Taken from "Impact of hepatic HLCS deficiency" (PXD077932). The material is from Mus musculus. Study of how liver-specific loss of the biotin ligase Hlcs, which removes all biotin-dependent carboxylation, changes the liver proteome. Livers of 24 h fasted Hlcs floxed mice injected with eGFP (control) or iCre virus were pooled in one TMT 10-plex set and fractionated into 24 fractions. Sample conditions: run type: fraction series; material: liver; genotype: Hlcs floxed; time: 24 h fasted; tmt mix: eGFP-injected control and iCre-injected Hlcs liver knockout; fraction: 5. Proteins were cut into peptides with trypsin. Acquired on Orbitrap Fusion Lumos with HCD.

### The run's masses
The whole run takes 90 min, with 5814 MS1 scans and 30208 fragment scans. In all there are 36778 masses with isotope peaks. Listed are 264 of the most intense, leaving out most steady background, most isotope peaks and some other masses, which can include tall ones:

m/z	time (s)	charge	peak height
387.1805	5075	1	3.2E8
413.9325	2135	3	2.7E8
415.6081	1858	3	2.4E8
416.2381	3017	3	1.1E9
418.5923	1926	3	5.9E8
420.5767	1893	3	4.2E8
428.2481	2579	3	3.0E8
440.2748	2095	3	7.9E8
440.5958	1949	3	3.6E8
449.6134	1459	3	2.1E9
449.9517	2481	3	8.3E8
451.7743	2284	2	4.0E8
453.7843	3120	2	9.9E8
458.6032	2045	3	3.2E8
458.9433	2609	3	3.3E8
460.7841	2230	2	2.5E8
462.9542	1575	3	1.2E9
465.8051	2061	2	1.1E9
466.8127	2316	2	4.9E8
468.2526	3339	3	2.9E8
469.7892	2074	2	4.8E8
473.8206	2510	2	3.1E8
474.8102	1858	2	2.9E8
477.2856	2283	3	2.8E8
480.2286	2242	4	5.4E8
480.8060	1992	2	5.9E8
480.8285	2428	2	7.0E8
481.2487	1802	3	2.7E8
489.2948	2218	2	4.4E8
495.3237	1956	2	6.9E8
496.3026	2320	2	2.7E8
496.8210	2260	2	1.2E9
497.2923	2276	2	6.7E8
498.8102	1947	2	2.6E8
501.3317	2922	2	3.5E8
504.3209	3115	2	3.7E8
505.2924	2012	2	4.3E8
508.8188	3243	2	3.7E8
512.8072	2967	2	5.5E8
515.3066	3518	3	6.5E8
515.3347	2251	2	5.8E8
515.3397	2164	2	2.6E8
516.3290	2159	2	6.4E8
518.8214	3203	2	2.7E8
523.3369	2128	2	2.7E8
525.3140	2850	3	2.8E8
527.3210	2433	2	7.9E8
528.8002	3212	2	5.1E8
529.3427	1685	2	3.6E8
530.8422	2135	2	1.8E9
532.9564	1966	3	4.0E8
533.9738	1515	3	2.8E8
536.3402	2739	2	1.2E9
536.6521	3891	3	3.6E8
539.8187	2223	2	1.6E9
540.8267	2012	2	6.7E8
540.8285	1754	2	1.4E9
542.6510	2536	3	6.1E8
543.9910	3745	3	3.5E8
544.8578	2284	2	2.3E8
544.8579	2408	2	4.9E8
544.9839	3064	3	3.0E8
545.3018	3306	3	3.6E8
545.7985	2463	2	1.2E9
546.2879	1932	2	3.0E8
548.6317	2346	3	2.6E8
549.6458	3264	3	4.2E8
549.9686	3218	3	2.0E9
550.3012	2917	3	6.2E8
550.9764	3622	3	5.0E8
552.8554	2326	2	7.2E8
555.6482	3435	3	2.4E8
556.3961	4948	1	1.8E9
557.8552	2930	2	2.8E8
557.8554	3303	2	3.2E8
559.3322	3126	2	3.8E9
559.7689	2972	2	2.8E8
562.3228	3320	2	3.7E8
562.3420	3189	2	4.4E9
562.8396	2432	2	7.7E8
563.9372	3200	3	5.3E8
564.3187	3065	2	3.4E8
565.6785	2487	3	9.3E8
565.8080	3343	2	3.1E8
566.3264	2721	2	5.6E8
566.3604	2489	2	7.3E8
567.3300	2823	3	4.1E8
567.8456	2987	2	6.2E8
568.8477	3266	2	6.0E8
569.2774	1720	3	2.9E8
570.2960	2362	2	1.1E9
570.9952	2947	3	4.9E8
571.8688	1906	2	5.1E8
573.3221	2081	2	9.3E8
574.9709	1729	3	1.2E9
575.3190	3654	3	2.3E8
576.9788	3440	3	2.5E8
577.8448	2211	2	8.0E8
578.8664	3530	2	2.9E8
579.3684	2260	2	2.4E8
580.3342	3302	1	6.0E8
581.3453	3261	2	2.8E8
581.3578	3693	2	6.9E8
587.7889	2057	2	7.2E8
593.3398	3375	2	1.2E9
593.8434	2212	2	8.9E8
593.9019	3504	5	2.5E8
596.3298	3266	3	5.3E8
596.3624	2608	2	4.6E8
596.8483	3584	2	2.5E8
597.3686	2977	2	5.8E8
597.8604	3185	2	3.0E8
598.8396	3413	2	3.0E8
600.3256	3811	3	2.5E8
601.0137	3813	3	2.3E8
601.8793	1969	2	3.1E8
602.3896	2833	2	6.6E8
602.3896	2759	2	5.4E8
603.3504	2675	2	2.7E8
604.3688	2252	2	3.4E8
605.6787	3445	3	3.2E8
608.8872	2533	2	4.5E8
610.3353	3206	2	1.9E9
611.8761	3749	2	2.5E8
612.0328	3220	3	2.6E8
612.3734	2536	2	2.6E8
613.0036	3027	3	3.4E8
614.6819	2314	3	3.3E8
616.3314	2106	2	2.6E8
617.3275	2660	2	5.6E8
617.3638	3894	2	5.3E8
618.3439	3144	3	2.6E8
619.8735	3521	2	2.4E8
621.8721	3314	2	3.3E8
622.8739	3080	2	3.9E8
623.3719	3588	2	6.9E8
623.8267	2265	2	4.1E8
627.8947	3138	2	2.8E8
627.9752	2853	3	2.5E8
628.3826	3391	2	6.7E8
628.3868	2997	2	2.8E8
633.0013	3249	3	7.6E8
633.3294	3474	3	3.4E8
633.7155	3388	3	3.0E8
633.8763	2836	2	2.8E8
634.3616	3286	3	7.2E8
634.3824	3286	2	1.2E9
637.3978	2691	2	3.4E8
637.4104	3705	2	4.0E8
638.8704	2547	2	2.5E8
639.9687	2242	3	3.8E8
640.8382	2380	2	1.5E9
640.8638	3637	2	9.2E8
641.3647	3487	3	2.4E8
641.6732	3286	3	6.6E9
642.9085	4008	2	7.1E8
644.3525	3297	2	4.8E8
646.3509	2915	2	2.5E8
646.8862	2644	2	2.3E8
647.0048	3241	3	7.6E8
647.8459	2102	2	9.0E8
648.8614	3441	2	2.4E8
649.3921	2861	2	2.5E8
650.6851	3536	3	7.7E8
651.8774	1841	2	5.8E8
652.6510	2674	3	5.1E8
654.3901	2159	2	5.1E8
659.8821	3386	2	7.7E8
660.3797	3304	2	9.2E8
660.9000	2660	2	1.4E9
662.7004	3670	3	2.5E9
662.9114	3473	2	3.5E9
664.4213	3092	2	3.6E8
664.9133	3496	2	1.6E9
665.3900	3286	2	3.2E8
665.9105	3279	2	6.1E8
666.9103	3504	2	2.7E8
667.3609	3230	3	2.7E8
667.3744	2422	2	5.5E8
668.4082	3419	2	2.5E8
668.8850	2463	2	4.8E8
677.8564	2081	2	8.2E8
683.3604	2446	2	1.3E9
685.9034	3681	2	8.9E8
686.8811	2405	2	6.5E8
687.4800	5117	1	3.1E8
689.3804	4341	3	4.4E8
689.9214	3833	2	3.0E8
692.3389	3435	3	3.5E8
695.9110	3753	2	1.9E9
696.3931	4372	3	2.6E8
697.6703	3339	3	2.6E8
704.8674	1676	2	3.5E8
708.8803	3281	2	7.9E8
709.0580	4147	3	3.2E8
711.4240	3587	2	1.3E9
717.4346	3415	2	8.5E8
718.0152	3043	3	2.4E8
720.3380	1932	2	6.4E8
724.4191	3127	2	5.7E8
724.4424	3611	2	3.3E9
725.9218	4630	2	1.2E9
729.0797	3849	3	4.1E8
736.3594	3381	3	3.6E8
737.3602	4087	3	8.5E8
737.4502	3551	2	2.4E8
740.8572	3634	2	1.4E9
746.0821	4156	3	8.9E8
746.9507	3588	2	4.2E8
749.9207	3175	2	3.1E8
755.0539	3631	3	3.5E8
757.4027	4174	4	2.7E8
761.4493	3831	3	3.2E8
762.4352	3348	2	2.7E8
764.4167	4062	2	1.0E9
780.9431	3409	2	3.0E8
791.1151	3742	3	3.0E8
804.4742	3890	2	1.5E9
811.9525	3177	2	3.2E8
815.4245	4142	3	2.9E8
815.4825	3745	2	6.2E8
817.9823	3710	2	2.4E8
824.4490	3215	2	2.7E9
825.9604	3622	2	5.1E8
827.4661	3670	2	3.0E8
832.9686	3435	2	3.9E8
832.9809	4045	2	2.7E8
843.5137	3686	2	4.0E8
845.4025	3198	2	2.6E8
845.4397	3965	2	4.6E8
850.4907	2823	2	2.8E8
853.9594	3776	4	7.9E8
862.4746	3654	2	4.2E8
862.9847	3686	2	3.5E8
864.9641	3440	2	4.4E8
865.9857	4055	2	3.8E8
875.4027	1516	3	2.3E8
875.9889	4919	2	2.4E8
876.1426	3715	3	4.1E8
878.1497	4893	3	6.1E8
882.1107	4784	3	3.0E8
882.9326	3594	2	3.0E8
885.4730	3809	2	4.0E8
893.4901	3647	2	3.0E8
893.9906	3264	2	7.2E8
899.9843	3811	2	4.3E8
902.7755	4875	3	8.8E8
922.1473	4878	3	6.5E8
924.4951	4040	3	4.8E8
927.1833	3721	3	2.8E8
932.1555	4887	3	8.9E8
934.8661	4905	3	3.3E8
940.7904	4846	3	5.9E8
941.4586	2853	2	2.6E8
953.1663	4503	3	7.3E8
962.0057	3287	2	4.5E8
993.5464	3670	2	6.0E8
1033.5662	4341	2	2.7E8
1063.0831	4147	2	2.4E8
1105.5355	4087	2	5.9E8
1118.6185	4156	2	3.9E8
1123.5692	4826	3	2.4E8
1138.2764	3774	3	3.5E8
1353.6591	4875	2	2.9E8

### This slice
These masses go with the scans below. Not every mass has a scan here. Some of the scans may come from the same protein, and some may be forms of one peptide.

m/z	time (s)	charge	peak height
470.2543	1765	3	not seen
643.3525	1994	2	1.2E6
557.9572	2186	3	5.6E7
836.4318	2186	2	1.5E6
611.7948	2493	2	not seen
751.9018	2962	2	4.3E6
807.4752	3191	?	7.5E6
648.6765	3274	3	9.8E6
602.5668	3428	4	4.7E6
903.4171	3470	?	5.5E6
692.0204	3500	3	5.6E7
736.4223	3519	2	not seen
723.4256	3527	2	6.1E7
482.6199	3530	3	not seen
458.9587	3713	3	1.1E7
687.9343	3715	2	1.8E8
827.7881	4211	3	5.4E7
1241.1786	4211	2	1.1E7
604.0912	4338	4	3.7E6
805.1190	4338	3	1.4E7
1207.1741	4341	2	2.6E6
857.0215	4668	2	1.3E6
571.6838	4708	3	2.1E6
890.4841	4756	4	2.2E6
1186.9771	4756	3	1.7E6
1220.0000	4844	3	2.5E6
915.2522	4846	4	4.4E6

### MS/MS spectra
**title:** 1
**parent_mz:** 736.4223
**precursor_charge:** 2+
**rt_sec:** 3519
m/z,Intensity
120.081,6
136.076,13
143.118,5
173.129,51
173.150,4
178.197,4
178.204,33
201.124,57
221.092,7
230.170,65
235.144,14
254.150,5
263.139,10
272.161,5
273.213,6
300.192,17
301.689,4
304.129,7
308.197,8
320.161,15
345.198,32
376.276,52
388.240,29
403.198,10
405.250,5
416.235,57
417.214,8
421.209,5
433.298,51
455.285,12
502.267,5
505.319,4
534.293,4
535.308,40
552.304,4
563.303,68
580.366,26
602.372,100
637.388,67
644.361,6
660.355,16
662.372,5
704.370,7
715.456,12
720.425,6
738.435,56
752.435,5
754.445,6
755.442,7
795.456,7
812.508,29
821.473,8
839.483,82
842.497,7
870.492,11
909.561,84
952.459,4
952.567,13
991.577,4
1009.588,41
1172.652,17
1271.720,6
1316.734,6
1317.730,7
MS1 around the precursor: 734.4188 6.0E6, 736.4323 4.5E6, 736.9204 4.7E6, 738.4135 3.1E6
Annotated peaks: 376.276 is y1 +K[TMT6plex], 433.298 is y2 +G, 580.366 is y3 +F, 637.388 is y4 +G, 738.435 is y5 +T, 839.483 is y6 +T, 952.567 is y7 +I, 1009.588 is y8 +G, 1172.652 is y9 +Y, 1271.720 is y10 +V, 201.124 is b2 +TV, 300.192 is b3 +V, 720.425 is y5-H2O, 821.473 is y6-H2O, 991.577 is y8-H2O, 502.267 is b5-H2O, 173.129 is a2, 221.092 is internal YG, 235.144 is internal VY-CO, 254.150 is internal GIT-H2O, 263.139 is internal VY, 272.161 is internal GIT, 320.161 is internal VYG, 120.081 is imm. F, 136.076 is imm. Y, 230.170 is tag ion
Rank 1: TVVYGITTGFGK[TMT6plex]
ID confidence: 99%
Protein: Histidine ammonia-lyase (Hal, P35492)

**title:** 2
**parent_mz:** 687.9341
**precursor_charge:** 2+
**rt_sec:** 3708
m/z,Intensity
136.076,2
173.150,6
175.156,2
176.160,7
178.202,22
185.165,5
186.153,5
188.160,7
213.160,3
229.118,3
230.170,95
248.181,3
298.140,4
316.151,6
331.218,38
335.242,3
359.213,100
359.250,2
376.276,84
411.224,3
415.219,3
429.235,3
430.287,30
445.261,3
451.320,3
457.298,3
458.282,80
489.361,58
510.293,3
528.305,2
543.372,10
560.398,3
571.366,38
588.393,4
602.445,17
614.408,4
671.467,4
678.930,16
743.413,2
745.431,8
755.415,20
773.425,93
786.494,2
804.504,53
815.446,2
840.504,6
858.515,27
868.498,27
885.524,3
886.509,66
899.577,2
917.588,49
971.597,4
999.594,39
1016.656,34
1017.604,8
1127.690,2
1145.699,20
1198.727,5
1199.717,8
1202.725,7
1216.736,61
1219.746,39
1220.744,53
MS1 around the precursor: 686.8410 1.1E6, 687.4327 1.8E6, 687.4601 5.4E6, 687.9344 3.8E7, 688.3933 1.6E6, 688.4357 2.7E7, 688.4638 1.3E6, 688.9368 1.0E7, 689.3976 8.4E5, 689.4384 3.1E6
Annotated peaks: 376.276 is y1 +K[TMT6plex], 489.361 is y2 +I, 602.445 is y3 +I, 804.504 is y5 +DS, 917.588 is y6 +I, 1016.656 is y7 +V, 359.213 is b1 +[TMT6plex]-E, 458.282 is b2 +V, 571.366 is b3 +I, 773.425 is b5 +DS, 886.509 is b6 +I, 999.594 is b7 +I, 359.250 is y1-NH3, 671.467 is y4-H2O, 786.494 is y5-H2O, 899.577 is y6-H2O, 755.415 is b5-H2O, 868.498 is b6-H2O, 331.218 is a1, 430.287 is a2, 543.372 is a3, 745.431 is a5, 858.515 is a6, 971.597 is a7, 678.930 is precursor-H2O++, 185.165 is internal VI-CO, 213.160 is internal VI, 229.118 is internal ID, 298.140 is internal IDS-H2O, 316.151 is internal IDS, 415.219 is internal VIDS, 429.235 is internal IDSI, 230.170 is tag ion
Rank 1: [TMT6plex]-EVIDSIIK[TMT6plex]
ID confidence: 99%
Protein: Histidine ammonia-lyase (Hal, P35492)

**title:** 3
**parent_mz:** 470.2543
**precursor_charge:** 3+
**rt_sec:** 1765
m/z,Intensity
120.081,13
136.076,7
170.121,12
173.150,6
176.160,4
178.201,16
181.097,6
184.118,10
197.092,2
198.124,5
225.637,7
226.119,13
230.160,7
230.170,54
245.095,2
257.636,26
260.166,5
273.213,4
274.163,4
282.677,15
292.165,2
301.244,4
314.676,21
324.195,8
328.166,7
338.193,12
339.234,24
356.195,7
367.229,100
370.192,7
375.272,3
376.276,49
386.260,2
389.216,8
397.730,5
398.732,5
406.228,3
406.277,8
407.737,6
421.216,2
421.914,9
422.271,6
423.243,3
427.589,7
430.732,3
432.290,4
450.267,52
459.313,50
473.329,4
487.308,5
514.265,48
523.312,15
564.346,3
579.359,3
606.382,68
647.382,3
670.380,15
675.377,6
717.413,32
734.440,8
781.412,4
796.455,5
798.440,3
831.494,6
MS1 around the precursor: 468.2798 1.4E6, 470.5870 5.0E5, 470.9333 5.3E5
Annotated peaks: 376.276 is y1 +K[TMT6plex], 523.312 is y2 +M[Oxidation], 670.380 is y3 +F, 798.440 is y4 +Q, 367.229 is b1 +[TMT6plex]-H, 184.118 is b1++, 514.265 is b2 +M[Oxidation], 257.636 is b2++, 370.192 is b4++ +PQ, 459.313 is y2-CH4SO, 606.382 is y3-CH4SO, 734.440 is y4-CH4SO, 781.412 is y4-NH3, 831.494 is y5-CH4SO, 450.267 is b2-CH4SO, 675.377 is b4-CH4SO, 339.234 is a1, 120.081 is imm. F, 230.170 is tag ion
Rank 1: [TMT6plex]-HM[Oxidation]PQFM[Oxidation]K[TMT6plex]
ID confidence: 99%
Protein: Oligoribonuclease, mitochondrial (Rexo2, Q9D8S4)

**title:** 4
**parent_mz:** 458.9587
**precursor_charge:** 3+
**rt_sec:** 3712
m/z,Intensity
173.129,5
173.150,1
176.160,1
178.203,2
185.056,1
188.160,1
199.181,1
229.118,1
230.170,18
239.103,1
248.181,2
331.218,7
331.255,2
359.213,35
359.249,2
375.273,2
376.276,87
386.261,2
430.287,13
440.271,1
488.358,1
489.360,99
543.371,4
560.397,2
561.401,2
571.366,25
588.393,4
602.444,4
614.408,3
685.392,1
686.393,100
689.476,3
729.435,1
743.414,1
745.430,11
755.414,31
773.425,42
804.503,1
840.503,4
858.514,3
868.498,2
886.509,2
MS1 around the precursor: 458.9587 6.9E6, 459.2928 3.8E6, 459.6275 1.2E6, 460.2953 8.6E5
Same neutral mass as scan 2, in a different charge state and at about the same time. Recurring here: that scan's b1, b3, b5, b6, y1, y2, y3 and y5.
Annotated peaks: 376.276 is y1 +K[TMT6plex], 489.360 is y2 +I, 602.444 is y3 +I, 689.476 is y4 +S, 804.503 is y5 +D, 359.213 is b1 +[TMT6plex]-E, 571.366 is b3 +VI, 686.393 is b4 +D, 773.425 is b5 +S, 886.509 is b6 +I, 359.249 is y1-NH3, 440.271 is b2-H2O, 755.414 is b5-H2O, 868.498 is b6-H2O, 331.218 is a1, 430.287 is a2, 543.371 is a3, 745.430 is a5, 858.514 is a6, 229.118 is internal ID, 230.170 is tag ion
Rank 1: [TMT6plex]-EVIDSIIK[TMT6plex]
ID confidence: 99%
Protein: Histidine ammonia-lyase (Hal, P35492)

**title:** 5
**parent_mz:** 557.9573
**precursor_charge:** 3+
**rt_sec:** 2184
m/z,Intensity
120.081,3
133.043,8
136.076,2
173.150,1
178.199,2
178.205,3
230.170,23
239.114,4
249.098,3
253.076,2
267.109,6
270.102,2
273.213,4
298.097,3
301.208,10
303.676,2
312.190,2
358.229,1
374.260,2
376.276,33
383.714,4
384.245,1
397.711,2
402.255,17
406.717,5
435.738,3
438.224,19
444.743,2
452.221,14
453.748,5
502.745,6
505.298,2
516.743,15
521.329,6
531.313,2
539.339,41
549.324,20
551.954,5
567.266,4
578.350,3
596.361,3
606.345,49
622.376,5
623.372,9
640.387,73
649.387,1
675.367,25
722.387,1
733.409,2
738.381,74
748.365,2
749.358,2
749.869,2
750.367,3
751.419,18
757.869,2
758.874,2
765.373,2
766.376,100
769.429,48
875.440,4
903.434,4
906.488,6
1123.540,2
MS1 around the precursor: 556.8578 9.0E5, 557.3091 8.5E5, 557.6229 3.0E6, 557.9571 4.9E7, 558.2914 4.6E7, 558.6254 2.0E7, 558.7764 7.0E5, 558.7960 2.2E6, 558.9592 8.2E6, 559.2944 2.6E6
Annotated peaks: 376.276 is y1 +K[TMT6plex], 539.339 is y2 +Y, 640.387 is y3 +T, 769.429 is y4 +E, 906.488 is y5 +H, 453.748 is y5++, 1123.540 is y7 +GC[Carbamidomethyl], 301.208 is b1 +[TMT6plex]-A, 402.255 is b2 +T, 549.324 is b3 +F, 606.345 is b4 +G, 766.376 is b5 +C[Carbamidomethyl], 903.434 is b6 +H, 452.221 is b6++, 516.743 is b7++ +E, 567.266 is b8++ +T, 622.376 is y3-H2O, 751.419 is y4-H2O, 444.743 is y5-H2O++, 384.245 is b2-H2O, 531.313 is b3-H2O, 748.365 is b5-H2O, 273.213 is a1, 374.260 is a2, 521.329 is a3, 578.350 is a4, 738.381 is a5, 875.440 is a6, 551.954 is precursor-H2O+++, 239.114 is internal HE-CO, 249.098 is internal HE-H2O, 267.109 is internal HE, 270.102 is internal C[Carbamidomethyl]H-CO, 298.097 is internal C[Carbamidomethyl]H, 120.081 is imm. F, 133.043 is imm. C(cam), 136.076 is imm. Y, 230.170 is tag ion
Rank 1: [TMT6plex]-ATFGC[Carbamidomethyl]HETYK[TMT6plex]
ID confidence: 99%
Protein: Beta-2-glycoprotein 1 (Apoh, Q01339)

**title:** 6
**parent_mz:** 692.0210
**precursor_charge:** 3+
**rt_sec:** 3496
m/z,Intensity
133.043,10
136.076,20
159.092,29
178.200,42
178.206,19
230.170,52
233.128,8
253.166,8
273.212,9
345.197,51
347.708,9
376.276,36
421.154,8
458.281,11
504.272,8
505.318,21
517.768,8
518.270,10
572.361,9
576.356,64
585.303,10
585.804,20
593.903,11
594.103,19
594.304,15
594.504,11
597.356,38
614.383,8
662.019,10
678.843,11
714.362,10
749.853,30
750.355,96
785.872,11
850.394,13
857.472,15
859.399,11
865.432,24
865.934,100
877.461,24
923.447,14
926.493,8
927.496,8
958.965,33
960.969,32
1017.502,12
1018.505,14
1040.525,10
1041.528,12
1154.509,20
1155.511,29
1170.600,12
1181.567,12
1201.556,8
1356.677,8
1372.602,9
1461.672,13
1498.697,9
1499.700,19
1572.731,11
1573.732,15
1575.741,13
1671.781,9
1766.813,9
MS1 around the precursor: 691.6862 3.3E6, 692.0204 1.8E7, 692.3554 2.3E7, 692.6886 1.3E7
Annotated peaks: 376.276 is y1 +K[TMT6plex], 505.318 is y2 +E, 253.166 is y2++, 576.356 is y3 +A, 877.461 is y5 +WD, 1040.525 is y6 +Y, 865.432 is y11++, 345.197 is b1 +[TMT6plex]-D, 458.281 is b2 +I, 614.383 is b3 +R, 517.768 is b6++ +PYC[Carbamidomethyl], 1498.697 is b9 +YWD, 749.853 is b9++, 597.356 is b3-NH3, 347.708 is b4-NH3++, 857.472 is b5-NH3, 1017.502 is b6-NH3, 421.154 is internal PYC[Carbamidomethyl], 133.043 is imm. C(cam), 136.076 is imm. Y, 159.092 is imm. W, 230.170 is tag ion, 518.270 is b6++ isotope, 1018.505 is b6-NH3 isotope, 1041.528 is y6 isotope
Rank 1: [TMT6plex]-DIRPYC[Carbamidomethyl]YWDAEK[TMT6plex]
ID confidence: 99%
Protein: Aspartate aminotransferase, cytoplasmic (Got1, P05201)

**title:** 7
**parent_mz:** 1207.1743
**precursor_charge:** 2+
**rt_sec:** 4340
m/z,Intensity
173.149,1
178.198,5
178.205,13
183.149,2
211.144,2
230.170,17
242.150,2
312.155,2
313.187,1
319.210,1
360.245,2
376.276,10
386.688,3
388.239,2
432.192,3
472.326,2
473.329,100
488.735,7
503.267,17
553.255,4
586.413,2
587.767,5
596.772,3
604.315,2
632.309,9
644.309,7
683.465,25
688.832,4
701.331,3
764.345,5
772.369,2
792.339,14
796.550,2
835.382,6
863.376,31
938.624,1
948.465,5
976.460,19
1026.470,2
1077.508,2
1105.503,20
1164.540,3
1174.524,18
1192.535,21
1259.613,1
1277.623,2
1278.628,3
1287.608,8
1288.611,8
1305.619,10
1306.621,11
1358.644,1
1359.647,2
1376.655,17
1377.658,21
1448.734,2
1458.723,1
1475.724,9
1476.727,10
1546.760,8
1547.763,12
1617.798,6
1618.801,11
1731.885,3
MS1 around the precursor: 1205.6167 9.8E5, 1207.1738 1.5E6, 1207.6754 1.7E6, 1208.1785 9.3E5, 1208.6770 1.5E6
Annotated peaks: 376.276 is y1 +K[TMT6plex], 473.329 is y2 +P, 586.413 is y3 +I, 683.465 is y4 +P, 796.550 is y5 +I, 938.624 is y7 +AA, 388.239 is b2 +[TMT6plex]-GT, 503.267 is b3 +D, 632.309 is b4 +E, 792.339 is b5 +C[Carbamidomethyl], 863.376 is b6 +A, 976.460 is b7 +I, 1105.503 is b8 +E, 1192.535 is b9 +S, 1305.619 is b10 +I, 1376.655 is b11 +A, 1475.724 is b12 +V, 1546.760 is b13 +A, 1617.798 is b14 +A, 1174.524 is b9-H2O, 1287.608 is b10-H2O, 1358.644 is b11-H2O, 360.245 is a2, 604.315 is a4, 764.345 is a5, 835.382 is a6, 948.465 is a7, 1077.508 is a8, 1164.540 is a9, 1277.623 is a10, 183.149 is internal IP-CO, 211.144 is internal IP, 242.150 is internal AVA, 313.187 is internal AVAA, 230.170 is tag ion, 1278.628 is a10 isotope, 1288.611 is b10-H2O isotope, 1306.621 is b10 isotope, 1359.647 is b11-H2O isotope, 1377.658 is b11 isotope, 1476.727 is b12 isotope, 1547.763 is b13 isotope, 1618.801 is b14 isotope
Rank 1: [TMT6plex]-GTDEC[Carbamidomethyl]AIESIAVAAIPIPK[TMT6plex]
ID confidence: 99%
Protein: Dipeptidyl peptidase 1 (Ctsc, P97821)

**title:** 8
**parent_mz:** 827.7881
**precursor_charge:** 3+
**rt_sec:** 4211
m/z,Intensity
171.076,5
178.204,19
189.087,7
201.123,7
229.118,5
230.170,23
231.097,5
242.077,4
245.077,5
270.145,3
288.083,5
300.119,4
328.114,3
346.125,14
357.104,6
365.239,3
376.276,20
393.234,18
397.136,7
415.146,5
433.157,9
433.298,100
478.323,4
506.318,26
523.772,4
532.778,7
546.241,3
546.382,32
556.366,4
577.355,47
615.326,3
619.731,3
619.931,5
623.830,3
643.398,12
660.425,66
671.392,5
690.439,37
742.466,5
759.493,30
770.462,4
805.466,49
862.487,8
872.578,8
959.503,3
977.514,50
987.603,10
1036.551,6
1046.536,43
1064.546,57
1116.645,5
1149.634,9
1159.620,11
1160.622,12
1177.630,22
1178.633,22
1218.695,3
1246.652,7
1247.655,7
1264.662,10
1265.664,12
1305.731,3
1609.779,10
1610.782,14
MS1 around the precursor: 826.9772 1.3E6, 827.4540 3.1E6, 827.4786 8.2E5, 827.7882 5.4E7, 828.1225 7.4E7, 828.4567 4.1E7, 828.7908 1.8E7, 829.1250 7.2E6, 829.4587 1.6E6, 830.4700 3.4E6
Annotated peaks: 376.276 is y1 +K[TMT6plex], 433.298 is y2 +G, 546.382 is y3 +L, 660.425 is y4 +N, 759.493 is y5 +V, 872.578 is y6 +L, 987.603 is y7 +D, 1116.645 is y8 +E, 393.234 is b1 +[TMT6plex]-Y, 506.318 is b2 +I, 577.355 is b3 +A, 690.439 is b4 +L, 805.466 is b5 +D, 862.487 is b6 +G, 977.514 is b7 +D, 1064.546 is b8 +S, 1177.630 is b9 +L, 1264.662 is b10 +S, 1609.779 is b13 +TED, 643.398 is y4-NH3, 742.466 is y5-NH3, 1036.551 is y18-NH3++, 959.503 is b7-H2O, 1046.536 is b8-H2O, 1159.620 is b9-H2O, 1246.652 is b10-H2O, 365.239 is a1, 478.323 is a2, 1149.634 is a9, 171.076 is internal ST-H2O, 189.087 is internal ST, 201.123 is internal SL, 229.118 is internal LD, 231.097 is internal TE, 245.077 is internal ED, 288.083 is internal DGD, 328.114 is internal TED-H2O, 346.125 is internal TED, 433.157 is internal STED, 230.170 is tag ion, 1160.622 is b9-H2O isotope, 1178.633 is b9 isotope, 1247.655 is b10-H2O isotope, 1265.664 is b10 isotope, 1610.782 is b13 isotope
Rank 1: [TMT6plex]-YIALDGDSLSTEDLVNLGK[TMT6plex]
ID confidence: 99%
Protein: Histidine ammonia-lyase (Hal, P35492)

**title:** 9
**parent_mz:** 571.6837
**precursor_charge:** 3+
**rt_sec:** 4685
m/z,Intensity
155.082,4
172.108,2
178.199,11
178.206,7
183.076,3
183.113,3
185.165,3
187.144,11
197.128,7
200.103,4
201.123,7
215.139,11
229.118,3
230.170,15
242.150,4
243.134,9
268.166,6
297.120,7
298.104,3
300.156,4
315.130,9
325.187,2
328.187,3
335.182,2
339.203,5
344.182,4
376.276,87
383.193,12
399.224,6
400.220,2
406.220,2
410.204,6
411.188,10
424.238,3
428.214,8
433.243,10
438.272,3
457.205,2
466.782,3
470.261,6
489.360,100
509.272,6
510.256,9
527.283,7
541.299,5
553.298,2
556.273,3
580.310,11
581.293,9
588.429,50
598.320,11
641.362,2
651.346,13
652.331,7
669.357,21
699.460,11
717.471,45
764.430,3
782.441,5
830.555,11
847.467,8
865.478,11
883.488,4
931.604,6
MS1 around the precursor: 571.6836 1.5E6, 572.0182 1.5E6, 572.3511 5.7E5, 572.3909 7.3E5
Annotated peaks: 376.276 is y1 +K[TMT6plex], 489.360 is y2 +L, 588.429 is y3 +V, 717.471 is y4 +E, 830.555 is y5 +L, 931.604 is y6 +T, 200.103 is b2 +QA, 315.130 is b3 +D, 428.214 is b4 +I, 527.283 is b5 +V, 598.320 is b6 +A, 669.357 is b7 +A, 782.441 is b8 +L, 883.488 is b9 +T, 699.460 is y4-H2O, 183.076 is b2-NH3, 297.120 is b3-H2O, 298.104 is b3-NH3, 410.204 is b4-H2O, 411.188 is b4-NH3, 509.272 is b5-H2O, 510.256 is b5-NH3, 580.310 is b6-H2O, 581.293 is b6-NH3, 651.346 is b7-H2O, 652.331 is b7-NH3, 764.430 is b8-H2O, 865.478 is b9-H2O, 172.108 is a2, 400.220 is a4, 641.362 is a7, 187.144 is internal LT-CO, 197.128 is internal LT-H2O, 201.123 is internal DI-CO, 215.139 is internal LT, 229.118 is internal DI, 242.150 is internal VAA, 243.134 is internal LE, 300.156 is internal ADI, 328.187 is internal DIV, 344.182 is internal TLE, 399.224 is internal ADIV, 230.170 is tag ion
Rank 1: QADIVAALTLEVLK[TMT6plex]
ID confidence: 99%
Protein: Histidine ammonia-lyase (Hal, P35492)

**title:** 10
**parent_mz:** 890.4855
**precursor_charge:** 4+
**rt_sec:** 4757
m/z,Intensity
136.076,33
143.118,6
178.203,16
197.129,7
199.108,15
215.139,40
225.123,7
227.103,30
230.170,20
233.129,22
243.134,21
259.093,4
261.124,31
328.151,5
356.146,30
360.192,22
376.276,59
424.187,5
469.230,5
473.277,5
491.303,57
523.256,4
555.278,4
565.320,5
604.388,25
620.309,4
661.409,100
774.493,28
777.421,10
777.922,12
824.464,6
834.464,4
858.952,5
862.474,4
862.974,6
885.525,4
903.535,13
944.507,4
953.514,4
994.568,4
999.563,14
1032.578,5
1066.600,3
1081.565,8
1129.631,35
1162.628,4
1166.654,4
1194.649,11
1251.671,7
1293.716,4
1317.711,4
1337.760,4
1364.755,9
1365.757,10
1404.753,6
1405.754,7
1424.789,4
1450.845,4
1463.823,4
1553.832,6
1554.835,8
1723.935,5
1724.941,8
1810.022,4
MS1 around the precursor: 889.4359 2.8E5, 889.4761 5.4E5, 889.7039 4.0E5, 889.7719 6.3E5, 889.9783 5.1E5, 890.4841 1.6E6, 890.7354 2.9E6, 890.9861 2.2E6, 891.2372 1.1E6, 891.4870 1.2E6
Annotated peaks: 376.276 is y1 +K[TMT6plex], 491.303 is y2 +D, 604.388 is y3 +L, 661.409 is y4 +G, 774.493 is y5 +L, 903.535 is y6 +E, 1032.578 is y7 +E, 1129.631 is y8 +P, 565.320 is y8++, 1317.711 is y10 +ST, 243.134 is b2 +EI, 1404.753 is b11, 885.525 is y6-H2O, 225.123 is b2-H2O, 215.139 is a2, 199.108 is internal PT, 227.103 is internal PE, 233.129 is internal YP-CO, 259.093 is internal EE, 261.124 is internal YP, 328.151 is internal TPE, 356.146 is internal PEE, 360.192 is internal PYV, 424.187 is internal YPY, 469.230 is internal PEEL, 473.277 is internal PYVI, 523.256 is internal YPYV, 555.278 is internal PTLNE, 136.076 is imm. Y, 230.170 is tag ion, 1405.754 is b11 isotope
Rank 1: EIYPYVIQELRPTLNELGISTPEELGLDK[TMT6plex]
ID confidence: 90%
Protein: Cytochrome c oxidase subunit 5A, mitochondrial (Cox5a, P12787)

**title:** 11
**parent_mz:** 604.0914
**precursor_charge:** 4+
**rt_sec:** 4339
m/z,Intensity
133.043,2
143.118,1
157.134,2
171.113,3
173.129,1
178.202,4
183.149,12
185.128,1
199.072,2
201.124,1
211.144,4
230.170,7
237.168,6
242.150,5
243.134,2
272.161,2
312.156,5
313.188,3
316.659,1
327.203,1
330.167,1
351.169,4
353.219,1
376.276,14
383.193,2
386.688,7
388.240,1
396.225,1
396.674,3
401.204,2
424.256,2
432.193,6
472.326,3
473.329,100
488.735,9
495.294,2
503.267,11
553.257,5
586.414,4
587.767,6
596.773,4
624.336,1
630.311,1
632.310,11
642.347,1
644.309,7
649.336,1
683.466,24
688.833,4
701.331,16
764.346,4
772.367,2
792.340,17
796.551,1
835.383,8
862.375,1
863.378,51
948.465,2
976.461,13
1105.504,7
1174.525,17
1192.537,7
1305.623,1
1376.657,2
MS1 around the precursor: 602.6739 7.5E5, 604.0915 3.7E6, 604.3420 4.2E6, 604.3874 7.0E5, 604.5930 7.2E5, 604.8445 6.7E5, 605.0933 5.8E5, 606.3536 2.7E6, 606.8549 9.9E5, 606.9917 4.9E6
The same neutral mass as scan 7, at another charge and at about the same time. Shared peaks include that scan's b9, b10, b11, y1, y2, y3, y4 and y5.
Annotated peaks: 376.276 is y1 +K[TMT6plex], 473.329 is y2 +P, 237.168 is y2++, 586.414 is y3 +I, 683.466 is y4 +P, 796.551 is y5 +I, 388.240 is b2 +[TMT6plex]-GT, 503.267 is b3 +D, 632.310 is b4 +E, 792.340 is b5 +C[Carbamidomethyl], 863.378 is b6 +A, 976.461 is b7 +I, 1105.504 is b8 +E, 1192.537 is b9 +S, 1305.623 is b10 +I, 1376.657 is b11 +A, 1174.525 is b9-H2O, 764.346 is a5, 835.383 is a6, 948.465 is a7, 143.118 is internal AV-CO, 157.134 is internal AI-CO, 171.113 is internal AV, 173.129 is internal SI-CO, 183.149 is internal IP-CO, 185.128 is internal AI, 201.124 is internal SI, 211.144 is internal IP, 242.150 is internal AVA, 243.134 is internal IE, 272.161 is internal SIA, 312.156 is internal IES-H2O, 313.188 is internal AVAA, 330.167 is internal IES, 353.219 is internal AAIP, 401.204 is internal AIES, 133.043 is imm. C(cam), 230.170 is tag ion
Rank 1: [TMT6plex]-GTDEC[Carbamidomethyl]AIESIAVAAIPIPK[TMT6plex]
ID confidence: 99%
Protein: Dipeptidyl peptidase 1 (Ctsc, P97821)

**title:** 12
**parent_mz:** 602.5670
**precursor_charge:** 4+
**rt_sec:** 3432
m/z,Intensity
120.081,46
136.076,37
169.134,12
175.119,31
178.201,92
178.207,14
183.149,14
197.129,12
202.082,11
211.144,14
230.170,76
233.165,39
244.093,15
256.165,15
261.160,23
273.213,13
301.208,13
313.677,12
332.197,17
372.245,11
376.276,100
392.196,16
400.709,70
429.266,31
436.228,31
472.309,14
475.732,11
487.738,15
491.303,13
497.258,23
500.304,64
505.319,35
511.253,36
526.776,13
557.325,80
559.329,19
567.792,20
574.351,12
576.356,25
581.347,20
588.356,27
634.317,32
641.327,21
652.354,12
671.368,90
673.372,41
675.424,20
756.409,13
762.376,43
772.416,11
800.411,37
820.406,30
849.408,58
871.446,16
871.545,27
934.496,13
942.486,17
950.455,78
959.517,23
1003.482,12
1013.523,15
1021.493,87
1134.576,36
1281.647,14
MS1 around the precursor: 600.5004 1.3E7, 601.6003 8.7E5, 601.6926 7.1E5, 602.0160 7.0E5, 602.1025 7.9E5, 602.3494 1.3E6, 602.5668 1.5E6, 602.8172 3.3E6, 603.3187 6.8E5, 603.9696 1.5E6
Annotated peaks: 175.119 is y1 +R, 497.258 is y4 +ANH, 634.317 is y5 +H, 762.376 is y7 +GA, 849.408 is y8 +S, 950.455 is y9 +T, 475.732 is y9++, 1021.493 is y10 +A, 511.253 is y10++, 1134.576 is y11 +L, 567.792 is y11++, 1281.647 is y12 +F, 641.327 is y12++, 301.208 is b1 +[TMT6plex]-A, 372.245 is b2 +A, 429.266 is b3 +G, 500.304 is b4 +A, 557.325 is b5 +G, 671.368 is b6 +N, 800.411 is b7 +E, 871.446 is b8 +A, 942.486 is b9 +A, 1013.523 is b10 +A, 1003.482 is y10-H2O, 273.213 is a1, 472.309 is a4, 772.416 is a7, 233.165 is internal LF-CO, 244.093 is internal NE, 256.165 is internal AAL, 261.160 is internal LF, 332.197 is internal ALF, 120.081 is imm. F, 230.170 is tag ion
Rank 1: [TMT6plex]-AAGAGNEAAALFLATSGAHANHR
ID confidence: 99%
Protein: Rabankyrin-5 (Ankfy1, Q810B6)

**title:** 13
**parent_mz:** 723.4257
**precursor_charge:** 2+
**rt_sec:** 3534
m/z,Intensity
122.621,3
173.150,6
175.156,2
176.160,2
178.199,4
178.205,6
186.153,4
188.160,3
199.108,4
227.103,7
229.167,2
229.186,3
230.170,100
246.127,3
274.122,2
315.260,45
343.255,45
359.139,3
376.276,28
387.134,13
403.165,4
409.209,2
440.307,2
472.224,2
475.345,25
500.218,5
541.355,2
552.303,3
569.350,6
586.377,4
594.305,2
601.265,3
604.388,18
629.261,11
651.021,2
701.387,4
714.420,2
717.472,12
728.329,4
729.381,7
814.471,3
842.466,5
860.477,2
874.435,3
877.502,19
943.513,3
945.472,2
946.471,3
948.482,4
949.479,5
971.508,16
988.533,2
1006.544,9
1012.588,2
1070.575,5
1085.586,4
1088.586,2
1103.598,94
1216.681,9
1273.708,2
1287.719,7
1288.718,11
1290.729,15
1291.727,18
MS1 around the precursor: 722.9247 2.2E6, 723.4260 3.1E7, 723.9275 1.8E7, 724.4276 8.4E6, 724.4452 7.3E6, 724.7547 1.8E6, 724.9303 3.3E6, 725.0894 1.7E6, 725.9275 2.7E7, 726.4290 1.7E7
Annotated peaks: 376.276 is y1 +K[TMT6plex], 475.345 is y2 +V, 604.388 is y3 +E, 717.472 is y4 +L, 877.502 is y5 +C[Carbamidomethyl], 1006.544 is y6 +E, 1103.598 is y7 +P, 552.303 is y7++, 343.255 is b1 +[TMT6plex]-L, 440.307 is b2 +P, 569.350 is b3 +E, 729.381 is b4 +C[Carbamidomethyl], 842.466 is b5 +L, 971.508 is b6 +E, 1070.575 is b7 +V, 586.377 is y3-H2O, 860.477 is y5-NH3, 988.533 is y6-H2O, 1085.586 is y7-H2O, 315.260 is a1, 541.355 is a3, 701.387 is a4, 814.471 is a5, 943.513 is a6, 714.420 is precursor-H2O++, 199.108 is internal PE-CO, 227.103 is internal PE, 246.127 is internal C[Carbamidomethyl]L-CO, 274.122 is internal C[Carbamidomethyl]L, 387.134 is internal PEC[Carbamidomethyl], 403.165 is internal EC[Carbamidomethyl]L, 500.218 is internal PEC[Carbamidomethyl]L, 629.261 is internal PEC[Carbamidomethyl]LE, 728.329 is internal PEC[Carbamidomethyl]LEV, 230.170 is tag ion
Rank 1: [TMT6plex]-LPEC[Carbamidomethyl]LEVK[TMT6plex]
ID confidence: 99%
Protein: Beta-2-glycoprotein 1 (Apoh, Q01339)

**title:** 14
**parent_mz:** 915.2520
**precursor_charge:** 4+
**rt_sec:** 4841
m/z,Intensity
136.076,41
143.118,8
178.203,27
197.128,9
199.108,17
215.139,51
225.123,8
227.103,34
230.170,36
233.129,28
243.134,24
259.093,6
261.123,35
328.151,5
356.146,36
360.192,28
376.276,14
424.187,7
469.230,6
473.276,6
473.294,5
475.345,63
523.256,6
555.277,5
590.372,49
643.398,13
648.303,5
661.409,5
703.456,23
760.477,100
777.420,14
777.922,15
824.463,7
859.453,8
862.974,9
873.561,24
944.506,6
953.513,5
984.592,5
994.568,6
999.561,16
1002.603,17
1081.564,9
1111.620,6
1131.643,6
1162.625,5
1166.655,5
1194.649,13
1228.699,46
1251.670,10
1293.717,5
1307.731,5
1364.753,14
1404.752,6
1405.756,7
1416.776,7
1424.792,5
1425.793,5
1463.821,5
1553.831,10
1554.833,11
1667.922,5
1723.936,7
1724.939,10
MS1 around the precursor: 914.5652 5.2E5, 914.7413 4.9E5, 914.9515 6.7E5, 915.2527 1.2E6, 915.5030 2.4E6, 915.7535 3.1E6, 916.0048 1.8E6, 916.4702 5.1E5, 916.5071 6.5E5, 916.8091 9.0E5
Compared with scan 10, this peptide measures about 99.07 Da heavier. The peaks in common include that scan's b2 and b11. Shifted by that mass: scan 10's y1 to 475.345 (y2 here), y2 to 590.372 (y3 here), y3 to 703.456 (y4 here), y4 to 760.477 (y5 here), y5 to 873.561 (y6 here).
Annotated peaks: 475.345 is y2 +K[TMT6plex]V, 590.372 is y3 +D, 703.456 is y4 +L, 760.477 is y5 +G, 873.561 is y6 +L, 1002.603 is y7 +E, 1131.643 is y8 +E, 1228.699 is y9 +P, 1416.776 is y11 +ST, 243.134 is b2 +EI, 1404.752 is b11, 984.592 is y7-H2O, 225.123 is b2-H2O, 648.303 is b5-H2O, 215.139 is a2, 199.108 is internal PT, 227.103 is internal PE, 233.129 is internal YP-CO, 259.093 is internal EE, 261.123 is internal YP, 328.151 is internal TPE, 356.146 is internal PEE, 360.192 is internal PYV, 424.187 is internal YPY, 469.230 is internal PEEL, 473.276 is internal PYVI, 473.294 is internal DK[TMT6plex], 523.256 is internal YPYV, 555.277 is internal PTLNE, 643.398 is internal GLDK[TMT6plex], 136.076 is imm. Y, 230.170 is tag ion, 1405.756 is b11 isotope
Rank 1: EIYPYVIQELRPTLNELGISTPEELGLDK[TMT6plex]V
ID confidence: 90%
Protein: Cytochrome c oxidase subunit 5A, mitochondrial (Cox5a, P12787)

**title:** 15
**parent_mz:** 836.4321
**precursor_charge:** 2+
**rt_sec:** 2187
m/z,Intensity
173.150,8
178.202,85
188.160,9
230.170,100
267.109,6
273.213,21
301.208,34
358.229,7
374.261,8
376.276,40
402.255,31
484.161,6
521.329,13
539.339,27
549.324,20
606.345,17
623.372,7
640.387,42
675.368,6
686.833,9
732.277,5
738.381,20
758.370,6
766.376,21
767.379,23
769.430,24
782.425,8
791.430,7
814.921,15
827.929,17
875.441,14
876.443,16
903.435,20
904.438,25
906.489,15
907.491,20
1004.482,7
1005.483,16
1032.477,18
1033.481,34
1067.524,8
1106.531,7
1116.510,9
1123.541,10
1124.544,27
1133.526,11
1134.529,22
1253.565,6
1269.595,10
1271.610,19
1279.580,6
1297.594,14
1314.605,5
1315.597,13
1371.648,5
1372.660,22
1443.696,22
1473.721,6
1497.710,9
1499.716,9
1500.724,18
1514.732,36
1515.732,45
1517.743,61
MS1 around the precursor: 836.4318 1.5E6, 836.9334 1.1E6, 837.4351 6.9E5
The same neutral mass as scan 5, in a different charge state and at about the same time. Recurring here: that scan's b5, b6, y1, y2, y3, y4, y5 and y7.
Annotated peaks: 376.276 is y1 +K[TMT6plex], 539.339 is y2 +Y, 640.387 is y3 +T, 769.430 is y4 +E, 906.489 is y5 +H, 1123.541 is y7 +GC[Carbamidomethyl], 1371.648 is y9 +TF, 301.208 is b1 +[TMT6plex]-A, 402.255 is b2 +T, 549.324 is b3 +F, 606.345 is b4 +G, 766.376 is b5 +C[Carbamidomethyl], 903.435 is b6 +H, 1032.477 is b7 +E, 1133.526 is b8 +T, 273.213 is a1, 374.261 is a2, 521.329 is a3, 738.381 is a5, 875.441 is a6, 1004.482 is a7, 484.161 is internal GC[Carbamidomethyl]HE, 230.170 is tag ion
Rank 1: [TMT6plex]-ATFGC[Carbamidomethyl]HETYK[TMT6plex]
ID confidence: 99%
Protein: Beta-2-glycoprotein 1 (Apoh, Q01339)

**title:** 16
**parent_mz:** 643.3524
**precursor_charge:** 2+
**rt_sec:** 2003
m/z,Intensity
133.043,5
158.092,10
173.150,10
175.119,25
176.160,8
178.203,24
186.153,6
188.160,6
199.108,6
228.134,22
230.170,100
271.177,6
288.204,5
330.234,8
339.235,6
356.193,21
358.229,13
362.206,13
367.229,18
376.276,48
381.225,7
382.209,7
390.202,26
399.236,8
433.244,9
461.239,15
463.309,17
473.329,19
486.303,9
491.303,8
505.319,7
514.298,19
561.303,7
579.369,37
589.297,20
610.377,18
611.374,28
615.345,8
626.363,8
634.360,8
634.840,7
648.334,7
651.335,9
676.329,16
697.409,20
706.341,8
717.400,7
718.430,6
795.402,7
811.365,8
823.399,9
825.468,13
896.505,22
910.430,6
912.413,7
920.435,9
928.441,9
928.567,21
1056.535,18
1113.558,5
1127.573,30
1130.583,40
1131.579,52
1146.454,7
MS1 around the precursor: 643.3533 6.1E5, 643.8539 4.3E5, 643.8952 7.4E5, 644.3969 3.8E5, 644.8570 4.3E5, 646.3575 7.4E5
Annotated peaks: 376.276 is y1 +K[TMT6plex], 463.309 is y2 +S, 610.377 is y3 +F, 697.409 is y4 +S, 825.468 is y5 +Q, 896.505 is y6 +A, 390.202 is b1 +[TMT6plex]-C[Carbamidomethyl], 461.239 is b2 +A, 589.297 is b3 +Q, 676.329 is b4 +S, 823.399 is b5 +F, 910.430 is b6 +S, 362.206 is a1, 433.244 is a2, 561.303 is a3, 648.334 is a4, 795.402 is a5, 634.840 is precursor-NH3++, 133.043 is imm. C(cam), 230.170 is tag ion
Rank 1: [TMT6plex]-C[Carbamidomethyl]AQSFSK[TMT6plex]
ID confidence: 99%
Protein: Aspartate aminotransferase, cytoplasmic (Got1, P05201)

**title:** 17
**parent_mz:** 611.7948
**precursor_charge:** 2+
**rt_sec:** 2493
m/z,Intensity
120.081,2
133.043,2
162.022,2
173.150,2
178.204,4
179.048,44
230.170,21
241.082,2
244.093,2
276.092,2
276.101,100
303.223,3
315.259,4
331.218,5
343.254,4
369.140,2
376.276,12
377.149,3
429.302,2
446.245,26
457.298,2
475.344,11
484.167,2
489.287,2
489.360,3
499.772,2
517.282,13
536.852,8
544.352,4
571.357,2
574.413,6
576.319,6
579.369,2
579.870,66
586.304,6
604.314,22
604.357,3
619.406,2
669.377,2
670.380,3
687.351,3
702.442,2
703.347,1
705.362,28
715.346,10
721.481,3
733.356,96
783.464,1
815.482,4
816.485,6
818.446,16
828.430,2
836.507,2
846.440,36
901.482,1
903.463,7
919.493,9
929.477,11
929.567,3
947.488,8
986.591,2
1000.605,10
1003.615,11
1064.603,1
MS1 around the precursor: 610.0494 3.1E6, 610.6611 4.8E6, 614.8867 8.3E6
Annotated peaks: 179.048 is y1 +C[Carbamidomethyl], 276.101 is y2 +P, 377.149 is y3 +T, 331.218 is b1 +[TMT6plex]-T, 446.245 is b2 +D, 517.282 is b3 +A, 604.314 is b4 +S, 733.356 is b5 +E, 846.440 is b6 +L, 947.488 is b7 +T, 586.304 is b4-H2O, 715.346 is b5-H2O, 828.430 is b6-H2O, 929.477 is b7-H2O, 303.223 is a1, 489.287 is a3, 576.319 is a4, 705.362 is a5, 818.446 is a6, 919.493 is a7, 133.043 is imm. C(cam), 230.170 is tag ion
Rank 1: [TMT6plex]-TDASELTPC[Carbamidomethyl]
ID confidence: 99%
Protein: Beta-2-glycoprotein 1 (Apoh, Q01339)

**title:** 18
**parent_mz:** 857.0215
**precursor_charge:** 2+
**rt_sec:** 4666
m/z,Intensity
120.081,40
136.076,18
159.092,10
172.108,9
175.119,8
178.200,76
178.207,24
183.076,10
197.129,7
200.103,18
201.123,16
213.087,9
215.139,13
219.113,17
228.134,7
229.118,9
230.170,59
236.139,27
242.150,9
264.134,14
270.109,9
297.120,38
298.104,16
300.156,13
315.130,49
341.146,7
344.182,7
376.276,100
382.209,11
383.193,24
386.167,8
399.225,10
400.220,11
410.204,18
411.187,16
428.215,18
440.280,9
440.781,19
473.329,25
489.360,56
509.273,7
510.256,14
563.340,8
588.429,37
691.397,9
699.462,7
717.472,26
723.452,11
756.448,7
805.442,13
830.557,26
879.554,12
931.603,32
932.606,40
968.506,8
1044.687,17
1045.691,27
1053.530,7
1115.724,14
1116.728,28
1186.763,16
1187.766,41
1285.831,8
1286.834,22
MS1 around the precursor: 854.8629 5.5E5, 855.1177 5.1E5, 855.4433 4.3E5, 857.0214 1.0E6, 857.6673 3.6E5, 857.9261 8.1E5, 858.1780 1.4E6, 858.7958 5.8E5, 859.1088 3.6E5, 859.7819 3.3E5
The same neutral mass as scan 9, in a different charge state and at about the same time. Recurring here: that scan's b3, b4, y1, y2, y3, y4, y5 and y6.
Annotated peaks: 376.276 is y1 +K[TMT6plex], 489.360 is y2 +L, 588.429 is y3 +V, 717.472 is y4 +E, 830.557 is y5 +L, 931.603 is y6 +T, 1044.687 is y7 +L, 1115.724 is y8 +A, 1186.763 is y9 +A, 1285.831 is y10 +V, 200.103 is b2 +QA, 315.130 is b3 +D, 428.215 is b4 +I, 699.462 is y4-H2O, 183.076 is b2-NH3, 297.120 is b3-H2O, 298.104 is b3-NH3, 410.204 is b4-H2O, 411.187 is b4-NH3, 509.273 is b5-H2O, 510.256 is b5-NH3, 172.108 is a2, 400.220 is a4, 197.129 is internal LT-H2O, 201.123 is internal DI-CO, 215.139 is internal LT, 229.118 is internal DI, 242.150 is internal VAA, 300.156 is internal ADI, 344.182 is internal TLE, 399.225 is internal ADIV, 230.170 is tag ion
Rank 1: QADIVAALTLEVLK[TMT6plex]
ID confidence: 99%
Protein: Histidine ammonia-lyase (Hal, P35492)

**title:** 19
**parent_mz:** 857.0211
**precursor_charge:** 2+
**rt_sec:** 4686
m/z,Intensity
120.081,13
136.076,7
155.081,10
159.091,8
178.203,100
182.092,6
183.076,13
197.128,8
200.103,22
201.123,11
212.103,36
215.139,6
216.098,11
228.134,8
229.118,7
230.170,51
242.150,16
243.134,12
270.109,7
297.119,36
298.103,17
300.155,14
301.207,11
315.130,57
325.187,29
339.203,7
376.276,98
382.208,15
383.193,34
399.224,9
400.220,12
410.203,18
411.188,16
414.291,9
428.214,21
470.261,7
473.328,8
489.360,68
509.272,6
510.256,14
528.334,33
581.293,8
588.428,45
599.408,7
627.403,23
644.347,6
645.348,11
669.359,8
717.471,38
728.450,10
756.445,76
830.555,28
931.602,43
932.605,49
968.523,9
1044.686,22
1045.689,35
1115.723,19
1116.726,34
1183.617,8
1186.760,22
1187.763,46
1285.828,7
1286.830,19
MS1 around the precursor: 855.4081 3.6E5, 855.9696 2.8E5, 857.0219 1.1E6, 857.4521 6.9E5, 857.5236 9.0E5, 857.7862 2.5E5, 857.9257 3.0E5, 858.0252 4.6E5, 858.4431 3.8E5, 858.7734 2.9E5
Same precursor as scan 18 and at about the same time. Shared peaks include scan 18's y3, y4, y5, y6, y7, y8, y9 and y10.
Annotated peaks: 376.276 is y1 +K[TMT6plex], 489.360 is y2 +L, 588.428 is y3 +V, 717.471 is y4 +E, 830.555 is y5 +L, 931.602 is y6 +T, 1044.686 is y7 +L, 1115.723 is y8 +A, 1186.760 is y9 +A, 1285.828 is y10 +V, 200.103 is b2 +QA, 315.130 is b3 +D, 428.214 is b4 +I, 669.359 is b7 +VAA, 182.092 is b2-H2O, 183.076 is b2-NH3, 297.119 is b3-H2O, 298.103 is b3-NH3, 410.203 is b4-H2O, 411.188 is b4-NH3, 509.272 is b5-H2O, 510.256 is b5-NH3, 581.293 is b6-NH3, 400.220 is a4, 197.128 is internal LT-H2O, 201.123 is internal DI-CO, 215.139 is internal LT, 229.118 is internal DI, 242.150 is internal VAA, 243.134 is internal LE, 300.155 is internal ADI, 399.224 is internal ADIV, 230.170 is tag ion, 932.605 is y6 isotope
Rank 1: QADIVAALTLEVLK[TMT6plex]
ID confidence: 99%
Protein: Histidine ammonia-lyase (Hal, P35492)

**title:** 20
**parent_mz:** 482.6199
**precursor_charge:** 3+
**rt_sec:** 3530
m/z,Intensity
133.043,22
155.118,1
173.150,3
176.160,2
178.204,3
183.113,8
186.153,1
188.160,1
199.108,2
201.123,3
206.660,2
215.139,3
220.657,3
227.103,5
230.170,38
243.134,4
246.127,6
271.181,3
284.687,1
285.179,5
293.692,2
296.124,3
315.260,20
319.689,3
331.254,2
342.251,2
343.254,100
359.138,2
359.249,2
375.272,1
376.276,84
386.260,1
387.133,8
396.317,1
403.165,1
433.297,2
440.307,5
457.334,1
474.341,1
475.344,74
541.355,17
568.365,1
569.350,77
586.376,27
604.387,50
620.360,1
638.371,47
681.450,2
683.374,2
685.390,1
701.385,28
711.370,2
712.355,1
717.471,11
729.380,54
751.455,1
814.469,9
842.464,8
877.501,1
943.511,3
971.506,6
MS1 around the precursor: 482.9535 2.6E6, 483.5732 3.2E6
The same neutral mass as scan 13, at another charge and at about the same time. Shared peaks include scan 13's b4, b5, b6, y1, y2, y3, y4 and y5.
Annotated peaks: 376.276 is y1 +K[TMT6plex], 475.344 is y2 +V, 604.387 is y3 +E, 717.471 is y4 +L, 877.501 is y5 +C[Carbamidomethyl], 343.254 is b1 +[TMT6plex]-L, 440.307 is b2 +P, 569.350 is b3 +E, 729.380 is b4 +C[Carbamidomethyl], 842.464 is b5 +L, 971.506 is b6 +E, 359.249 is y1-NH3, 457.334 is y2-H2O, 586.376 is y3-H2O, 293.692 is y3-H2O++, 711.370 is b4-H2O, 315.260 is a1, 541.355 is a3, 701.385 is a4, 814.469 is a5, 943.511 is a6, 199.108 is internal PE-CO, 215.139 is internal LE-CO, 227.103 is internal PE, 243.134 is internal LE, 387.133 is internal PEC[Carbamidomethyl], 403.165 is internal EC[Carbamidomethyl]L, 133.043 is imm. C(cam), 230.170 is tag ion
Rank 1: [TMT6plex]-LPEC[Carbamidomethyl]LEVK[TMT6plex]
ID confidence: 99%
Protein: Beta-2-glycoprotein 1 (Apoh, Q01339)

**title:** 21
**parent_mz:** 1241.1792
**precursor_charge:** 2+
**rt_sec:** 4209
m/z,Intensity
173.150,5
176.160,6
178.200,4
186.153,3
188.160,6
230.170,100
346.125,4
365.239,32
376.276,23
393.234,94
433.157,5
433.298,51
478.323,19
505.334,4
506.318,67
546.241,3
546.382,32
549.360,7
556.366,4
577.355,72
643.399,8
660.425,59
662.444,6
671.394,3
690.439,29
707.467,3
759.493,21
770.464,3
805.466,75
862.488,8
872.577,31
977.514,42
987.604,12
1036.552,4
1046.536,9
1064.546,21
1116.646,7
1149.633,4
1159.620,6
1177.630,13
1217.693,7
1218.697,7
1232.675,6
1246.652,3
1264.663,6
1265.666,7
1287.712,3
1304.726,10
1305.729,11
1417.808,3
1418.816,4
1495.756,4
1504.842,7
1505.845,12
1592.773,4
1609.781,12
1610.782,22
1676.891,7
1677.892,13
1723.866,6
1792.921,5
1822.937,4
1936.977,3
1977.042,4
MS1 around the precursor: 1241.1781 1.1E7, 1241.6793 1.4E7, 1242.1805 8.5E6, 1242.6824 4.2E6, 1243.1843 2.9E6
Same neutral mass as scan 8, in a different charge state and at about the same time. Shared peaks include that scan's y1, y2, y3, y4, y5, y6, y7 and y8.
Annotated peaks: 376.276 is y1 +K[TMT6plex], 433.298 is y2 +G, 546.382 is y3 +L, 660.425 is y4 +N, 759.493 is y5 +V, 872.577 is y6 +L, 987.604 is y7 +D, 1116.646 is y8 +E, 1217.693 is y9 +T, 1304.726 is y10 +S, 1417.808 is y11 +L, 1504.842 is y12 +S, 1676.891 is y14 +GD, 393.234 is b1 +[TMT6plex]-Y, 506.318 is b2 +I, 577.355 is b3 +A, 690.439 is b4 +L, 805.466 is b5 +D, 862.488 is b6 +G, 977.514 is b7 +D, 1064.546 is b8 +S, 1177.630 is b9 +L, 1264.663 is b10 +S, 1609.781 is b13 +TED, 643.399 is y4-NH3, 1287.712 is y10-NH3, 1036.552 is y18-NH3++, 1046.536 is b8-H2O, 1159.620 is b9-H2O, 1246.652 is b10-H2O, 365.239 is a1, 478.323 is a2, 549.360 is a3, 662.444 is a4, 1149.633 is a9, 1232.675 is precursor-NH3++, 346.125 is internal TED, 433.157 is internal STED, 230.170 is tag ion, 1218.697 is y9 isotope, 1265.666 is b10 isotope, 1305.729 is y10 isotope, 1418.816 is y11 isotope, 1505.845 is y12 isotope, 1610.782 is b13 isotope, 1677.892 is y14 isotope
Rank 1: [TMT6plex]-YIALDGDSLSTEDLVNLGK[TMT6plex]
ID confidence: 99%
Protein: Histidine ammonia-lyase (Hal, P35492)

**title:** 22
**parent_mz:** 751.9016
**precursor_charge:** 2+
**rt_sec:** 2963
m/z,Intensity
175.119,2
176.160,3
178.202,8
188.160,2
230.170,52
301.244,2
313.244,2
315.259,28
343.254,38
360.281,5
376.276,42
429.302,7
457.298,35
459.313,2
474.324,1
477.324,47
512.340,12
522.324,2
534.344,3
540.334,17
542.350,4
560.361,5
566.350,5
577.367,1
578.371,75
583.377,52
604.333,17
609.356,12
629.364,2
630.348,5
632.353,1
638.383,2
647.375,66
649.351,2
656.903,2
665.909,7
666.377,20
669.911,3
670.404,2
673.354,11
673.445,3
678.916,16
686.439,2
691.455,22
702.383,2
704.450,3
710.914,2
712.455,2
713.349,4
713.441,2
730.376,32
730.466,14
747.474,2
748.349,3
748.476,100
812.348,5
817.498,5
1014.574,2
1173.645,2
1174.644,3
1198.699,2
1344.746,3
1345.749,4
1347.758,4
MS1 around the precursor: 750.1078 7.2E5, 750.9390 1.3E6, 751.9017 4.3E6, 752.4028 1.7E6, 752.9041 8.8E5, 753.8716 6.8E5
Annotated peaks: 376.276 is y1 +K[TMT6plex], 477.324 is y2 +T, 578.371 is y3 +T, 691.455 is y4 +L, 748.476 is y5 +G, 343.254 is b1 +[TMT6plex]-I, 457.298 is b2 +N, 604.333 is b3 +M[Oxidation], 812.348 is b5 +C[Trioxidation]G, 459.313 is y2-H2O, 560.361 is y3-H2O, 673.445 is y4-H2O, 730.466 is y5-H2O, 540.334 is b3-CH4SO, 748.349 is b5-CH4SO, 315.259 is a1, 429.302 is a2, 230.170 is tag ion
Rank 1: [TMT6plex]-INM[Oxidation]C[Trioxidation]GLTTK[TMT6plex]
ID confidence: 90%
Protein: Aspartate aminotransferase, cytoplasmic (Got1, P05201)

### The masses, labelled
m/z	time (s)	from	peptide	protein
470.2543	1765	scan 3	[TMT6plex]-HM[Oxidation]PQFM[Oxidation]K[TMT6plex]	Rexo2
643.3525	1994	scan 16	[TMT6plex]-C[Carbamidomethyl]AQSFSK[TMT6plex]	Got1
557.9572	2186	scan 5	[TMT6plex]-ATFGC[Carbamidomethyl]HETYK[TMT6plex]	Apoh
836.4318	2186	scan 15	[TMT6plex]-ATFGC[Carbamidomethyl]HETYK[TMT6plex]	Apoh
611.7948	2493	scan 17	[TMT6plex]-TDASELTPC[Carbamidomethyl]	Apoh
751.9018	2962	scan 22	[TMT6plex]-INM[Oxidation]C[Trioxidation]GLTTK[TMT6plex]	Got1
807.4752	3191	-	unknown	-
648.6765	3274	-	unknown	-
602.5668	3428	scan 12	[TMT6plex]-AAGAGNEAAALFLATSGAHANHR	Ankfy1
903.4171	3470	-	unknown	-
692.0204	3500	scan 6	[TMT6plex]-DIRPYC[Carbamidomethyl]YWDAEK[TMT6plex]	Got1
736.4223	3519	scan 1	TVVYGITTGFGK[TMT6plex]	Hal
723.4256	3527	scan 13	[TMT6plex]-LPEC[Carbamidomethyl]LEVK[TMT6plex]	Apoh
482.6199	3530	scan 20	[TMT6plex]-LPEC[Carbamidomethyl]LEVK[TMT6plex]	Apoh
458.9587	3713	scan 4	[TMT6plex]-EVIDSIIK[TMT6plex]	Hal
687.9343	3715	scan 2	[TMT6plex]-EVIDSIIK[TMT6plex]	Hal
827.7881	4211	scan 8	[TMT6plex]-YIALDGDSLSTEDLVNLGK[TMT6plex]	Hal
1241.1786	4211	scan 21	[TMT6plex]-YIALDGDSLSTEDLVNLGK[TMT6plex]	Hal
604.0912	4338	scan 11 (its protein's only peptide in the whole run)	[TMT6plex]-GTDEC[Carbamidomethyl]AIESIAVAAIPIPK[TMT6plex]	Ctsc (rests on one peptide)
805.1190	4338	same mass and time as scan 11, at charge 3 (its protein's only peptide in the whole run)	[TMT6plex]-GTDEC[Carbamidomethyl]AIESIAVAAIPIPK[TMT6plex]	Ctsc (rests on one peptide)
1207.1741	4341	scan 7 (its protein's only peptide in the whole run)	[TMT6plex]-GTDEC[Carbamidomethyl]AIESIAVAAIPIPK[TMT6plex]	Ctsc (rests on one peptide)
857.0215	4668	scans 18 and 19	QADIVAALTLEVLK[TMT6plex]	Hal
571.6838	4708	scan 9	QADIVAALTLEVLK[TMT6plex]	Hal
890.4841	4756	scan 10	EIYPYVIQELRPTLNELGISTPEELGLDK[TMT6plex]	Cox5a
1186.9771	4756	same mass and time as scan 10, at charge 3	EIYPYVIQELRPTLNELGISTPEELGLDK[TMT6plex]	Cox5a
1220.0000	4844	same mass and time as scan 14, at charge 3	EIYPYVIQELRPTLNELGISTPEELGLDK[TMT6plex]V	Cox5a
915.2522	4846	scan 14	EIYPYVIQELRPTLNELGISTPEELGLDK[TMT6plex]V	Cox5a

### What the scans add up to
- Scans 1, 2, 4, 8, 9, 18, 19 and 21: 4 peptides of Histidine ammonia-lyase (Hal, P35492). These scans cover residues 113-131, 151-158, 161-172 and 329-342 of its 657 residues.
- Scans 5, 13, 15, 17 and 20: 3 peptides of Beta-2-glycoprotein 1 (Apoh, Q01339). These scans cover residues 197-204, 230-239 and 337-345 of its 345 residues.
- Scans 6, 16 and 22: 3 peptides of Aspartate aminotransferase, cytoplasmic (Got1, P05201). These scans cover residues 155-166, 253-259 and 388-396 of its 413 residues.
- Scans 10 and 14: 2 peptides of Cytochrome c oxidase subunit 5A, mitochondrial (Cox5a, P12787). These scans cover residues 117-146 of its 146 residues.